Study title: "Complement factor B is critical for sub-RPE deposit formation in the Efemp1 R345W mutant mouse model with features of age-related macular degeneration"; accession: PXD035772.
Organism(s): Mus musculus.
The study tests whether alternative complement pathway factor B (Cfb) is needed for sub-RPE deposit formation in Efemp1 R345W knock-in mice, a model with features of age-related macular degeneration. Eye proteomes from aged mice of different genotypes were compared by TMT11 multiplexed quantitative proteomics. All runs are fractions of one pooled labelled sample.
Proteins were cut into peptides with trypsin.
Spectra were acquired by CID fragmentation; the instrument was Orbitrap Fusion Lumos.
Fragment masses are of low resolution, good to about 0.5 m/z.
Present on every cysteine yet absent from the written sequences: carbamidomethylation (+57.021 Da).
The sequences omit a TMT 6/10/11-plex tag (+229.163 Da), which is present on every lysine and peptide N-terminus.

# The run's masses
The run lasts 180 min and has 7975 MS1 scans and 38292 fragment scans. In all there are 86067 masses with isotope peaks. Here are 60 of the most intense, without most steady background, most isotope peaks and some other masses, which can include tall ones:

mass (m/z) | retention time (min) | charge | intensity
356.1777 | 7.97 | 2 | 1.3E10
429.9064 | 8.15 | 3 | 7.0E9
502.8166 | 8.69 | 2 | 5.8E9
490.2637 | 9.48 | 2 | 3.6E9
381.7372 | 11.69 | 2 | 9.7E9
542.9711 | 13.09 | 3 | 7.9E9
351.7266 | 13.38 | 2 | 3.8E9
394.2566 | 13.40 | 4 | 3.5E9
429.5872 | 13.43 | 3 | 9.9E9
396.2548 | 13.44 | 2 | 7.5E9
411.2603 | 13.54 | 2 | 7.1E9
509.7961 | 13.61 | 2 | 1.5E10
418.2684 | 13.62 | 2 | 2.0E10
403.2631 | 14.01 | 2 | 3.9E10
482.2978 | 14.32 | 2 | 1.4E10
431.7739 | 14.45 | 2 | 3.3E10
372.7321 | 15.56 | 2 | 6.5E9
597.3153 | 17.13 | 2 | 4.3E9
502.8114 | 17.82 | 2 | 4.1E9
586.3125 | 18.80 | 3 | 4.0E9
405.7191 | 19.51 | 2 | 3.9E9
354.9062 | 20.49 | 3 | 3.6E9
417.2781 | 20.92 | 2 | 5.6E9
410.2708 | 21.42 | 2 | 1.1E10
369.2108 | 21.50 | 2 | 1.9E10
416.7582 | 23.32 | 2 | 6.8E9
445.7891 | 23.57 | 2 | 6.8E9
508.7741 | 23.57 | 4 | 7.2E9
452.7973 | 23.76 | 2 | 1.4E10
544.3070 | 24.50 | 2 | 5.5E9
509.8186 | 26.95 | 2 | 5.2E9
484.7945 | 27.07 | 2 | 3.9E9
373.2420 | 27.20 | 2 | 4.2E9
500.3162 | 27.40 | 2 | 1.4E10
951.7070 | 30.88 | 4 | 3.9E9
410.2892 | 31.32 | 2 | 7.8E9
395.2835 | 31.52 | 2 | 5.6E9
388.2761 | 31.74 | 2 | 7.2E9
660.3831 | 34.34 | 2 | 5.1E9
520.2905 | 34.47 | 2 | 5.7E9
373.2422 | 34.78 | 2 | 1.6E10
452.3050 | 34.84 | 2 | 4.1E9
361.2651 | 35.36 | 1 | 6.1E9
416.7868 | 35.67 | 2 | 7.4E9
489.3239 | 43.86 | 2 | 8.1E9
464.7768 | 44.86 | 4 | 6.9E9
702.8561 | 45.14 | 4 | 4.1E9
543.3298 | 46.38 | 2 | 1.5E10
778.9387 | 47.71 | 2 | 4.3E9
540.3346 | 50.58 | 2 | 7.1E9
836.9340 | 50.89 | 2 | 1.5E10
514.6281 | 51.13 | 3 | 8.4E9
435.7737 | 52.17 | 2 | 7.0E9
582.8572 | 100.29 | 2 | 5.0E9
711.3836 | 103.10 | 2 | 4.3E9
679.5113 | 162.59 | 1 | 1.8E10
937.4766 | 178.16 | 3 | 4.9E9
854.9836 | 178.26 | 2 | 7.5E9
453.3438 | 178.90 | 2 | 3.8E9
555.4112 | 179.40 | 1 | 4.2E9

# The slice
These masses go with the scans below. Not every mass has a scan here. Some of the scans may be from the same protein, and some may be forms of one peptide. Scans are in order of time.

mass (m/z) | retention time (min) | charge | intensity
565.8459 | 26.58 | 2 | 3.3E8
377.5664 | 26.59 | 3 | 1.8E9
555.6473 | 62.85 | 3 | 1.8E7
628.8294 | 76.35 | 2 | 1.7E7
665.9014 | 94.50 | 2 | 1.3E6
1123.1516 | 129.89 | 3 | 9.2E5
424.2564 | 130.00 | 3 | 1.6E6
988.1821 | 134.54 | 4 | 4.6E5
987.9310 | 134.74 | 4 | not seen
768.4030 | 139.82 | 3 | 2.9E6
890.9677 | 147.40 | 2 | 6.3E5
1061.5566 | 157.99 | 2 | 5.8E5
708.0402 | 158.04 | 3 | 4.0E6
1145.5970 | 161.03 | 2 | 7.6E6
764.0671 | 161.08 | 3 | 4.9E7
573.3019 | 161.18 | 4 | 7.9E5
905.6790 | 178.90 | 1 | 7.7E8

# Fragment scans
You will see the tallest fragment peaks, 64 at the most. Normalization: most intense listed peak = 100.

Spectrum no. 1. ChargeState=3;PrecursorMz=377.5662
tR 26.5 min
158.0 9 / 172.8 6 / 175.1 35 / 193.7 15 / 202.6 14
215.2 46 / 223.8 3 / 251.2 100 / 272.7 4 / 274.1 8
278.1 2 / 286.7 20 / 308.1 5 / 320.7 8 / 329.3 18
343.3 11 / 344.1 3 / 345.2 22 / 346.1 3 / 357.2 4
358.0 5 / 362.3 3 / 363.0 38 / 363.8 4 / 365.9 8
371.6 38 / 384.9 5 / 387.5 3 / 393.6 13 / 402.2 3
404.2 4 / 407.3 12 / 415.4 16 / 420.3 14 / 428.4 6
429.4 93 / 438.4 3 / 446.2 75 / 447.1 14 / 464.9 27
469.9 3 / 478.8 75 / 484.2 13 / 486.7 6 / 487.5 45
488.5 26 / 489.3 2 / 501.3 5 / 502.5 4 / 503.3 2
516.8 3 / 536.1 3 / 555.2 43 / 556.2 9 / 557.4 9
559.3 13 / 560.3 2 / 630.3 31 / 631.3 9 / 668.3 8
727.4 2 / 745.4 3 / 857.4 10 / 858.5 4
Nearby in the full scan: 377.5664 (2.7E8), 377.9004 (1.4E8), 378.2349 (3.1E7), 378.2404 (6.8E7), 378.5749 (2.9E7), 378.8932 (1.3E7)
Marked peaks:
mz,ion
158.0,y1-NH3
175.1,y1
193.7,b1++
223.8,y4++
251.2,b2++
274.1,y2
286.7,b3++
343.3,b4++
345.2,y3
371.6,precursor-H2O+++
393.6,b5++
420.3,b6-H2O++
429.4,b6++
446.2,y4
447.1,y4 iso1
478.8,b7++
484.2,b2-NH3
501.3,b2
555.2,b3-NH3
556.2,b3-NH3 iso1
559.3,y5
560.3,y5 iso1
630.3,y6
631.3,y6 iso1
668.3,b4-NH3
727.4,y7-H2O
745.4,y7
857.4,b6
858.5,b6 iso1
Call: RDAITAVR
Confidence in the match: secure, 99%
From: Collagen alpha-3(VI) chain (Col6a3, E9PWQ3)

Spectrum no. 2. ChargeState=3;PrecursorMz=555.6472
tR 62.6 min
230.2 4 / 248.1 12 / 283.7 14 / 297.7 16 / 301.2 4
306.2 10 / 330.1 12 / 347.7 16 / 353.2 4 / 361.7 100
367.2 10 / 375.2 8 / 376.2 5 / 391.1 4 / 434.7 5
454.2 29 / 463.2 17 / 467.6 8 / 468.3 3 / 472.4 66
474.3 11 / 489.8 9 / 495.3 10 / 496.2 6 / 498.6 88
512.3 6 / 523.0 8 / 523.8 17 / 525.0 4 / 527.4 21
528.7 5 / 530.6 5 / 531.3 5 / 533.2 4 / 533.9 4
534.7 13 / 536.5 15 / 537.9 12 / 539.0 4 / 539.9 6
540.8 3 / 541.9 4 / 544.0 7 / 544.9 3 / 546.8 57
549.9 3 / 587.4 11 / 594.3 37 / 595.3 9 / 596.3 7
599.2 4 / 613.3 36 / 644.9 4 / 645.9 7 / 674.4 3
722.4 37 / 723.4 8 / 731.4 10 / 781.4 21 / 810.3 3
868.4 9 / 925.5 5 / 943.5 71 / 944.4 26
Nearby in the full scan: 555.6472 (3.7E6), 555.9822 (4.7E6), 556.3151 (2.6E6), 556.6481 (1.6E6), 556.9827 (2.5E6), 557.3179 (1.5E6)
Marked peaks:
mz,ion
248.1,b2++
297.7,b3++
361.7,b4++
367.2,b1
375.2,y3
463.2,y9-H2O++
472.4,y9++
474.3,y4
495.3,b2
527.4,y10-H2O++
536.5,y10++
539.9,b8++
587.4,y5
594.3,b3
595.3,b3 iso1
645.9,b10++
674.4,y6
722.4,b4
723.4,b4 iso1
731.4,y7
925.5,y9-H2O
943.5,y9
944.4,y9 iso1
Call: HQVQPDGSLVISR
Confidence in the match: secure, 99%
From: Papilin (Papln, Q9EPX2)

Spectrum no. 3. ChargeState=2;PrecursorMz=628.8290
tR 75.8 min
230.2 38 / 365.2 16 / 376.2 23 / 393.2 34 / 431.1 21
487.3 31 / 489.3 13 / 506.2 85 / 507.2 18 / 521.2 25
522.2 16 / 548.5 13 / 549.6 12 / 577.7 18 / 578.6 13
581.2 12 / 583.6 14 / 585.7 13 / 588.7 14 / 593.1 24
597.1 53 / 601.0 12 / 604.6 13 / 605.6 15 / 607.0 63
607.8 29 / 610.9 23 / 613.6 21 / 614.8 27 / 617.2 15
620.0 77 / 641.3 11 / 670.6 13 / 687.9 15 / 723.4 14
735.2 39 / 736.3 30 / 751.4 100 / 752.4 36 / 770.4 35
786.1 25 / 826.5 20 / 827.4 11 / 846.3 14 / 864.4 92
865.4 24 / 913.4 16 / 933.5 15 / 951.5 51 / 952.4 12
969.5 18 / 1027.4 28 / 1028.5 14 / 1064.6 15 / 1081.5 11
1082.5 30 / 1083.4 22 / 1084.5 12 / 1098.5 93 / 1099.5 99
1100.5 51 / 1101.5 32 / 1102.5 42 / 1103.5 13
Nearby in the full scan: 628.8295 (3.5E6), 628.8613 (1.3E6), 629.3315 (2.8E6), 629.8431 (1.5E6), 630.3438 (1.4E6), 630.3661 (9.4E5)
Marked peaks:
mz,ion
365.2,a1
393.2,y3 or b1
506.2,y4
507.2,y4 iso1
521.2,b2
617.2,y5-H2O
620.0,precursor-H2O++
736.3,y6
751.4,b4
752.4,b4 iso1
846.3,y7-H2O or b5-H2O
864.4,y7
865.4,y7 iso1
933.5,b6-H2O
951.5,b6
952.4,b6 iso1
1064.6,b7-H2O
1082.5,b7
1083.4,b7 iso1
Call: YQTELSMR
Confidence in the match: secure, 98%
From: Keratin, type I cuticular Ha4 (Krt34, Q9D646) (or a close relative)

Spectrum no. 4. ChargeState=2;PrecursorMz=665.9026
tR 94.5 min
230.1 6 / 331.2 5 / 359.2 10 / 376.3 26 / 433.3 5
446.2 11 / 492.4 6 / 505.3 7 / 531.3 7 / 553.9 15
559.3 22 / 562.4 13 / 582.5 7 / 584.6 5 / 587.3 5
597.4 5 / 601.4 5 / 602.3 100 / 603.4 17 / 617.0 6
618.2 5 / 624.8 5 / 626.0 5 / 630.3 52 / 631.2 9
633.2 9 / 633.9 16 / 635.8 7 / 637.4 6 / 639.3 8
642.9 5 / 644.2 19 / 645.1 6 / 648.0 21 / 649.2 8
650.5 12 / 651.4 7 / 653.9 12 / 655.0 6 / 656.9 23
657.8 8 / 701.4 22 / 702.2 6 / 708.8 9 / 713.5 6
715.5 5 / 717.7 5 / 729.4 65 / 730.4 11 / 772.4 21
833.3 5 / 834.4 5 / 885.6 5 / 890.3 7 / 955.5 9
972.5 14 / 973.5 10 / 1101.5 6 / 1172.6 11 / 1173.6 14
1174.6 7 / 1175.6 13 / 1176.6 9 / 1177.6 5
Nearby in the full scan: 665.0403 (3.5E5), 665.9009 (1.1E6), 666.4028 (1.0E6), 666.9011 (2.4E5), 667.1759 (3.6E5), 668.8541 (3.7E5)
Marked peaks:
mz,ion
331.2,a1
359.2,b1
376.3,y1
446.2,b2
505.3,y2
531.3,a3
559.3,b3
602.3,y3
603.4,y3 iso1
630.3,b4
631.2,b4 iso1
656.9,precursor-H2O++
701.4,y4
702.2,y4 iso1
729.4,b5
730.4,b5 iso1
772.4,y5
885.6,y6
955.5,b7
972.5,y7
973.5,y7 iso1
Call: ESIAVPEK
Confidence in the match: secure, 99%
From: a variant or close relative of Microtubule-actin cross-linking factor 1, isoforms 1/2/3/4 (Macf1, Q9QXZ0)

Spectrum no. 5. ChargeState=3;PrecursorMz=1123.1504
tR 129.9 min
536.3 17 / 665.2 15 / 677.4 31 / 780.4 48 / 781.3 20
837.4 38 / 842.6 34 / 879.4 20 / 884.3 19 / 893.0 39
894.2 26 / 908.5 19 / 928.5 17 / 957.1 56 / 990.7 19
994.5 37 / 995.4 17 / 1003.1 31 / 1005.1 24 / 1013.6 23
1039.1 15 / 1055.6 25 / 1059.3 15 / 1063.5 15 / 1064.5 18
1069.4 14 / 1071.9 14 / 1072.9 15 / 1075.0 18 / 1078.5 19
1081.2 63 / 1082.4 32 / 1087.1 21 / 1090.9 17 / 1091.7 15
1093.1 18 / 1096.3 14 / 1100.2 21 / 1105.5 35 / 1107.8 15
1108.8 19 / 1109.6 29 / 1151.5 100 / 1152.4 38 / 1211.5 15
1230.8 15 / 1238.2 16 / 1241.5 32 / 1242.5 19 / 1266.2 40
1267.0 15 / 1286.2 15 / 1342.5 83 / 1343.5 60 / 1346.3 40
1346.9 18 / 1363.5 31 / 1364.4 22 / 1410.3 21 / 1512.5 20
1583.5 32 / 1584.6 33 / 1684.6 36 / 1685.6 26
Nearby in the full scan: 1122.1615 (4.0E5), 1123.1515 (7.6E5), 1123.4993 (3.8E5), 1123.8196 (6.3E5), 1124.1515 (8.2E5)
Marked peaks:
mz,ion
536.3,y2
665.2,y3
677.4,b4
780.4,y4
781.3,y4 iso1
837.4,b5
842.6,y13++
879.4,y5
893.0,y14++
928.5,b15++
957.1,b16++
994.5,y6
995.4,y6 iso1
1003.1,y16++
1013.6,b17++
1063.5,y7-H2O
1081.2,y7
1082.4,y7 iso1
1108.8,y18++
1151.5,b8
1152.4,b8 iso1
1241.5,y8
1242.5,y8 iso1
1266.2,y21++
1342.5,y9
1343.5,y9 iso1
1346.3,y22++
1363.5,b10
1364.4,b10 iso1
1410.3,y23++
1512.5,y11
1583.5,b12
1584.6,b12 iso1
1684.6,b13
1685.6,b13 iso1
Call: DGFQCGPCPDGYTGNGITCSDVDECK
Confidence in the match: secure, 99%
From: Thrombospondin-4 (Thbs4, Q9Z1T2)

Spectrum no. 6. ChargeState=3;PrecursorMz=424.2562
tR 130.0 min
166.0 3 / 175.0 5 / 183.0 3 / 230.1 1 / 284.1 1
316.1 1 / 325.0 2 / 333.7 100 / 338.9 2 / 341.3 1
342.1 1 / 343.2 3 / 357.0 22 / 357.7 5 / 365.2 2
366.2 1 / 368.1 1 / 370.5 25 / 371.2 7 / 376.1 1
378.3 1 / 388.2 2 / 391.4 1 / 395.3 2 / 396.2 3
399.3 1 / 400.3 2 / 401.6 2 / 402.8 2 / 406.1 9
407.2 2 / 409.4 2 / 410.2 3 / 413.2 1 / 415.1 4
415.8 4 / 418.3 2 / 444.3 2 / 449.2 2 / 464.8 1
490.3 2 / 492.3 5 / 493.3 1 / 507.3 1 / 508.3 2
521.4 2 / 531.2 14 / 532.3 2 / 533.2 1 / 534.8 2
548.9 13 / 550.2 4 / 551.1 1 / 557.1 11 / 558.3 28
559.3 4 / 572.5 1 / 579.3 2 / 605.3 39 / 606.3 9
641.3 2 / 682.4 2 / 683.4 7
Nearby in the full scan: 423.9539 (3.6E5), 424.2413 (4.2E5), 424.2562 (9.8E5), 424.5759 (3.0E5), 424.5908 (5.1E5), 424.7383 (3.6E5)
Marked peaks: nothing assigned
Call: no peptide assigned

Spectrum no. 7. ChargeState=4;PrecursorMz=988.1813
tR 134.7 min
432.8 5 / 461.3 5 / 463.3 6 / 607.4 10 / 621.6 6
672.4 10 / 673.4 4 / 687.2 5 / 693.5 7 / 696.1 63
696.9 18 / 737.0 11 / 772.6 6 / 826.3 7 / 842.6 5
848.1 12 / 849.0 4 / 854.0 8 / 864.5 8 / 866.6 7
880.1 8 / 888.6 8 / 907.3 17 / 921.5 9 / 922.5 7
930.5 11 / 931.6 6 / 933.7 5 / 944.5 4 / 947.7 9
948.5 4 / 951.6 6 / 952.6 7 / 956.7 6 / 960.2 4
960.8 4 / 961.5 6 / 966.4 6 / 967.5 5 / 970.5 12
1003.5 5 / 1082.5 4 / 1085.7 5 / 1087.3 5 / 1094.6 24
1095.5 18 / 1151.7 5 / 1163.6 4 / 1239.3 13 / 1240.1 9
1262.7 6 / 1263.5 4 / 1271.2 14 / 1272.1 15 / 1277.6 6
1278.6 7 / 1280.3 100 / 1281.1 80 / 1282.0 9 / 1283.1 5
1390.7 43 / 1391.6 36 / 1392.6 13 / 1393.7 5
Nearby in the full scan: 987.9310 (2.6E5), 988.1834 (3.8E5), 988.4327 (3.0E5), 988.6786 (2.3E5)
Marked peaks:
mz,ion
432.8,y6++
461.3,y7++
463.3,y2
607.4,y4
672.4,b4
673.4,b4 iso1
693.5,y11++
696.1,b10++
737.0,y12++
864.5,y6
880.1,y15++
888.6,b6
921.5,y7
922.5,y7 iso1
930.5,y16++
1003.5,b7
1094.6,y19++
1151.7,y20++
1163.6,b8
1239.3,b20++
1271.2,y22-H2O++
1277.6,b9
1280.3,y22++
1390.7,b10
1391.6,b10 iso1
Call: SLLESEDCNLPCNPCATTNASGSCCGPCGSSK via the M+1 peak
Confidence in the match: probable, 95%
From: Keratin, type I cuticular Ha4 (Krt34, Q9D646) (or a close relative)

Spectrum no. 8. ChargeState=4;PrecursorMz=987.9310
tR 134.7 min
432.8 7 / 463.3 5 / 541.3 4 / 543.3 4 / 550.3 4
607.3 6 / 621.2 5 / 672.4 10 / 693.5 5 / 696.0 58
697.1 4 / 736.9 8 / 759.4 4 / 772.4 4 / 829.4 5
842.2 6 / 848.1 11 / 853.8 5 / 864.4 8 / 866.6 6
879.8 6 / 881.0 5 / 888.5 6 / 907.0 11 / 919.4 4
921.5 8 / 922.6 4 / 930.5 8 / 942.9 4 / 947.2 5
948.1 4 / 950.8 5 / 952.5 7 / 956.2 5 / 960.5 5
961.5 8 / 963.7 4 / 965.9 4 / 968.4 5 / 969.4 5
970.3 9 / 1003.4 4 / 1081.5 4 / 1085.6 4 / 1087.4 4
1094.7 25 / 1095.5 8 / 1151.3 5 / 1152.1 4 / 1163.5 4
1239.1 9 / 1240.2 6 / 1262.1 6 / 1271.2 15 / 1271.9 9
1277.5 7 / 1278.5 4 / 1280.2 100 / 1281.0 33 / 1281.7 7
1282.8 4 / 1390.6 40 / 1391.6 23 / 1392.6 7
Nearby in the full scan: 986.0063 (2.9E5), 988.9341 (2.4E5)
Marked peaks:
mz,ion
463.3,y2
543.3,b3
550.3,y3
607.3,y4
672.4,b4
696.0,b10++
759.4,b5
864.4,y6
888.5,b6
921.5,y7
922.6,y7 iso1
930.5,y16++
965.9,y17++
1003.4,b7
1081.5,y8
1094.7,y19++
1163.5,b8
1239.1,b20++
1271.2,y22-H2O++
1277.5,b9
1278.5,b9 iso1
1280.2,y22++
1390.6,b10
1391.6,b10 iso1
Call: SLLESEDCNLPCNPCATTNASGSCCGPCGSSK
Confidence in the match: secure, 99%
From: Keratin, type I cuticular Ha4 (Krt34, Q9D646) (or a close relative)

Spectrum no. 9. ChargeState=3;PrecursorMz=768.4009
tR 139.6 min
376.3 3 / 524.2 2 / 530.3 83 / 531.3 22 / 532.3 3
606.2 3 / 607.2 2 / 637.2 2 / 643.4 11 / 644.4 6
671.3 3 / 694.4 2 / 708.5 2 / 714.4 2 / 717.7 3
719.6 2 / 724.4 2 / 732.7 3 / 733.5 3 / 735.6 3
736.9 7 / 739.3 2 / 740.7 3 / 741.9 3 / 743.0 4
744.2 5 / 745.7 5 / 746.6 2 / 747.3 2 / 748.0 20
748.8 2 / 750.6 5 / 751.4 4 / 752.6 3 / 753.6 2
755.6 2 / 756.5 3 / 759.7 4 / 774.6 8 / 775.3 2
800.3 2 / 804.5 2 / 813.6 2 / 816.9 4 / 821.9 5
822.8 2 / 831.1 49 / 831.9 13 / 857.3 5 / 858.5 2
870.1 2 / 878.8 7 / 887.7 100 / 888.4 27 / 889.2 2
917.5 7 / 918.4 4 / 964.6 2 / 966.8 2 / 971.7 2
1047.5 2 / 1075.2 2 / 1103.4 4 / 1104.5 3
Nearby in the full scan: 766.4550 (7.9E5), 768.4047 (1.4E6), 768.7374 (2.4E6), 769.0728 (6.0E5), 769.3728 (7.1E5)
Marked peaks:
mz,ion
376.3,y1
530.3,y3
531.3,y3 iso1
606.2,b3
643.4,y4
644.4,y4 iso1
750.6,y14++
756.5,y5
774.6,b14++
804.5,b5
831.1,b15++
887.7,b16++
917.5,b6
918.4,b6 iso1
971.7,y8
1103.4,b8
1104.5,b8 iso1
Call: ESCPTLGEGGDTGGLIPGK
Confidence in the match: secure, 99%
From: HEAT repeat-containing protein 5B (Heatr5b, Q8C547)

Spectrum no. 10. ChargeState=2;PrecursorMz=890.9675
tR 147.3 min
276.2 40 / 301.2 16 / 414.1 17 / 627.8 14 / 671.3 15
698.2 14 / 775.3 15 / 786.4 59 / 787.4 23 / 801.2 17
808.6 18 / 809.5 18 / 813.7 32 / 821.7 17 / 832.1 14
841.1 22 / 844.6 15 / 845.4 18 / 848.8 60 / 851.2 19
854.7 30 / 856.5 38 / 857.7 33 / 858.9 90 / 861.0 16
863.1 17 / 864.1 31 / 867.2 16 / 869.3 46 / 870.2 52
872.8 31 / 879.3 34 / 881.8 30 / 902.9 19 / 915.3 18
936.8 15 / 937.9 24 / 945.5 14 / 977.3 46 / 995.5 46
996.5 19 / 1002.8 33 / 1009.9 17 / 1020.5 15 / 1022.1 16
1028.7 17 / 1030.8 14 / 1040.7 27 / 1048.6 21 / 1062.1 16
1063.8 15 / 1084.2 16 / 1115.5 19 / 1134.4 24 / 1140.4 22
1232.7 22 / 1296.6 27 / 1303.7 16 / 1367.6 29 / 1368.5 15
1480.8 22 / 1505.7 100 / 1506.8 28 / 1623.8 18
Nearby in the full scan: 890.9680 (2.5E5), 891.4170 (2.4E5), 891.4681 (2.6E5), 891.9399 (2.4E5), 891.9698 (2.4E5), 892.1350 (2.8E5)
Marked peaks:
mz,ion
276.2,y2
301.2,b1
671.3,b5
786.4,b6
787.4,b6 iso1
881.8,precursor-H2O++
995.5,y9
996.5,y9 iso1
1020.5,b8
1232.7,b10
1296.6,y12
1303.7,b11
1367.6,y13
1368.5,y13 iso1
1480.8,y14
1505.7,b13
1506.8,b13 iso1
Call: AIAGEDFSIVASDTR
Confidence in the match: secure, 99%
From: Proteasome subunit beta type-1 (Psmb1, O09061)

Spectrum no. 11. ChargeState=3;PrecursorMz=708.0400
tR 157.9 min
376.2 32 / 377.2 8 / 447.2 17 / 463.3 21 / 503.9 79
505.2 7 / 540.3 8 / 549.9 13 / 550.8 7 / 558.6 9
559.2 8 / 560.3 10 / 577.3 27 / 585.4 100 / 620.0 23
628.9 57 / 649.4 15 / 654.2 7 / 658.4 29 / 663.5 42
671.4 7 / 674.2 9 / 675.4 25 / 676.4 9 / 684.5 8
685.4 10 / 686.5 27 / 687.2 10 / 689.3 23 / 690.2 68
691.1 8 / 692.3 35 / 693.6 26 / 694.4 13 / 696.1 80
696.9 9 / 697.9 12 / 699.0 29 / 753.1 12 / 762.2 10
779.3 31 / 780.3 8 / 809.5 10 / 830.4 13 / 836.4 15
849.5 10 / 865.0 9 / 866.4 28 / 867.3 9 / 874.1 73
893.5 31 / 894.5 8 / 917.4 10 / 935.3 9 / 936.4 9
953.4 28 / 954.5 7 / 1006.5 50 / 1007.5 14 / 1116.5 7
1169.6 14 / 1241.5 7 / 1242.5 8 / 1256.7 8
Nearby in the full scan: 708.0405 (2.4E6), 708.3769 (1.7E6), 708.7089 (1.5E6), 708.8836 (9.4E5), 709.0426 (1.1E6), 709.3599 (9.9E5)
Marked peaks:
mz,ion
376.2,y1
377.2,y1 iso1
447.2,a3
463.3,y2
503.9,b8++
549.9,y8-H2O++
558.6,y8++
560.3,y3-NH3
577.3,y3
585.4,b9++
620.0,b10-H2O++
628.9,b10++
663.5,b11-H2O++
671.4,b5-H2O
689.3,b5
692.3,y4
779.3,y5
780.3,y5 iso1
830.4,b14++
836.4,b6
865.0,b15-H2O++
866.4,y6
867.3,y6 iso1
874.1,b15++
893.5,b7
936.4,y7-NH3
953.4,y7
954.5,y7 iso1
1006.5,b8
1007.5,b8 iso1
1116.5,y8
1169.6,b9
1256.7,b10
Call: SSATIFGLYSSSDNSK
Confidence in the match: secure, 99%
From: Thrombospondin-4 (Thbs4, Q9Z1T2)

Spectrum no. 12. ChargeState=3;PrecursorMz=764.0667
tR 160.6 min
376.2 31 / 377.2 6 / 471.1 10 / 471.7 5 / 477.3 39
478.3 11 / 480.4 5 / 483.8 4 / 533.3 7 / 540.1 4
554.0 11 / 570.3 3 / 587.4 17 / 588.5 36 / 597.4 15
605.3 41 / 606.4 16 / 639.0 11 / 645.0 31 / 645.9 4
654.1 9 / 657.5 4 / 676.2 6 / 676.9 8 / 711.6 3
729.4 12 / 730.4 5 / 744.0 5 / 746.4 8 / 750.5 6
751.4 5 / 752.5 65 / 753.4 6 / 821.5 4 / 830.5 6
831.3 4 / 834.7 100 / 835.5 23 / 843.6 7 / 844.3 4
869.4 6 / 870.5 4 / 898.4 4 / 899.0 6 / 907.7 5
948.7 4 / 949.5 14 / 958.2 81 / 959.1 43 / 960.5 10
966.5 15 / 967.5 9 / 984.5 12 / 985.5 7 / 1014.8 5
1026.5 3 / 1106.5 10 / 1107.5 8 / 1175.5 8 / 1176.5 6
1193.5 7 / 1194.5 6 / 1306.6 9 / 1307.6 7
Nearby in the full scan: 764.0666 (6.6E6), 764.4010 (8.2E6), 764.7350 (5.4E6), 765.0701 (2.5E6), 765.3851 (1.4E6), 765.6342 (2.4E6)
Marked peaks:
mz,ion
376.2,y1
377.2,y1 iso1
477.3,y2
478.3,y2 iso1
533.3,b3
554.0,b8++
587.4,y3-H2O
588.5,b9-H2O++
597.4,b9++
605.3,y3
606.4,y3 iso1
645.0,b10-H2O++
654.1,b10++
729.4,b5
730.4,b5 iso1
750.5,y4-H2O
830.5,b6
831.3,b6 iso1
834.7,b13-H2O++
869.4,y5
898.4,b14-H2O++
958.2,b15++
966.5,y6-H2O
984.5,y6
985.5,y6 iso1
1106.5,b8
1107.5,b8 iso1
1175.5,b9-H2O
1176.5,b9-H2O iso1
1193.5,b9
1194.5,b9 iso1
1306.6,b10
1307.6,b10 iso1
Call: SDTPVTEFSLDTYQTK
Confidence in the match: secure, 99%
From: Collagen alpha-3(VI) chain (Col6a3, E9PWQ3)

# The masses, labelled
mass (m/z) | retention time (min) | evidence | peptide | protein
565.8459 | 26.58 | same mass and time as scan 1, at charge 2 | RDAITAVR | Col6a3
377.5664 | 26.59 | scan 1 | RDAITAVR | Col6a3
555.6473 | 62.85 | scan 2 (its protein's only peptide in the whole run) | HQVQPDGSLVISR | Papln (rests on one peptide)
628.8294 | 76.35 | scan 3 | YQTELSMR | Krt34 (or a close relative)
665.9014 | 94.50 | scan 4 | ESIAVPEK | a variant or close relative of Macf1
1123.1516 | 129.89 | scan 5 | DGFQCGPCPDGYTGNGITCSDVDECK | Thbs4
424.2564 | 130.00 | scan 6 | unknown | -
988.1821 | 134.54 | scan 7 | SLLESEDCNLPCNPCATTNASGSCCGPCGSSK via the M+1 peak | Krt34 (or a close relative)
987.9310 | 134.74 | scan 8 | SLLESEDCNLPCNPCATTNASGSCCGPCGSSK | Krt34 (or a close relative)
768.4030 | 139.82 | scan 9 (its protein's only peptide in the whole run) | ESCPTLGEGGDTGGLIPGK | Heatr5b (rests on one peptide)
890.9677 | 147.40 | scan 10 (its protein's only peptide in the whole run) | AIAGEDFSIVASDTR | Psmb1 (rests on one peptide)
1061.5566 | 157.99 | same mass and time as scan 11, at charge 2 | SSATIFGLYSSSDNSK | Thbs4
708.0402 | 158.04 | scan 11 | SSATIFGLYSSSDNSK | Thbs4
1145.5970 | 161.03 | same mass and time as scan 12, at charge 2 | SDTPVTEFSLDTYQTK | Col6a3
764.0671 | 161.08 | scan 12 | SDTPVTEFSLDTYQTK | Col6a3
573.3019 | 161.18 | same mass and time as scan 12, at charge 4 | SDTPVTEFSLDTYQTK | Col6a3
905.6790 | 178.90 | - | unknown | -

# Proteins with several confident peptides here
- Scans 1 and 12: 2 peptides of Collagen alpha-3(VI) chain (Col6a3, E9PWQ3). These scans cover residues 505-512 and 683-698 of its 3284 residues.
- Scans 3, 7 and 8: 2 peptides of Keratin, type I cuticular Ha4 (Krt34, Q9D646). These scans cover residues 145-152 and 358-389 of its 392 residues.
- Scans 5 and 11: 2 peptides of Thrombospondin-4 (Thbs4, Q9Z1T2). These scans cover residues 72-87 and 308-333 of its 963 residues.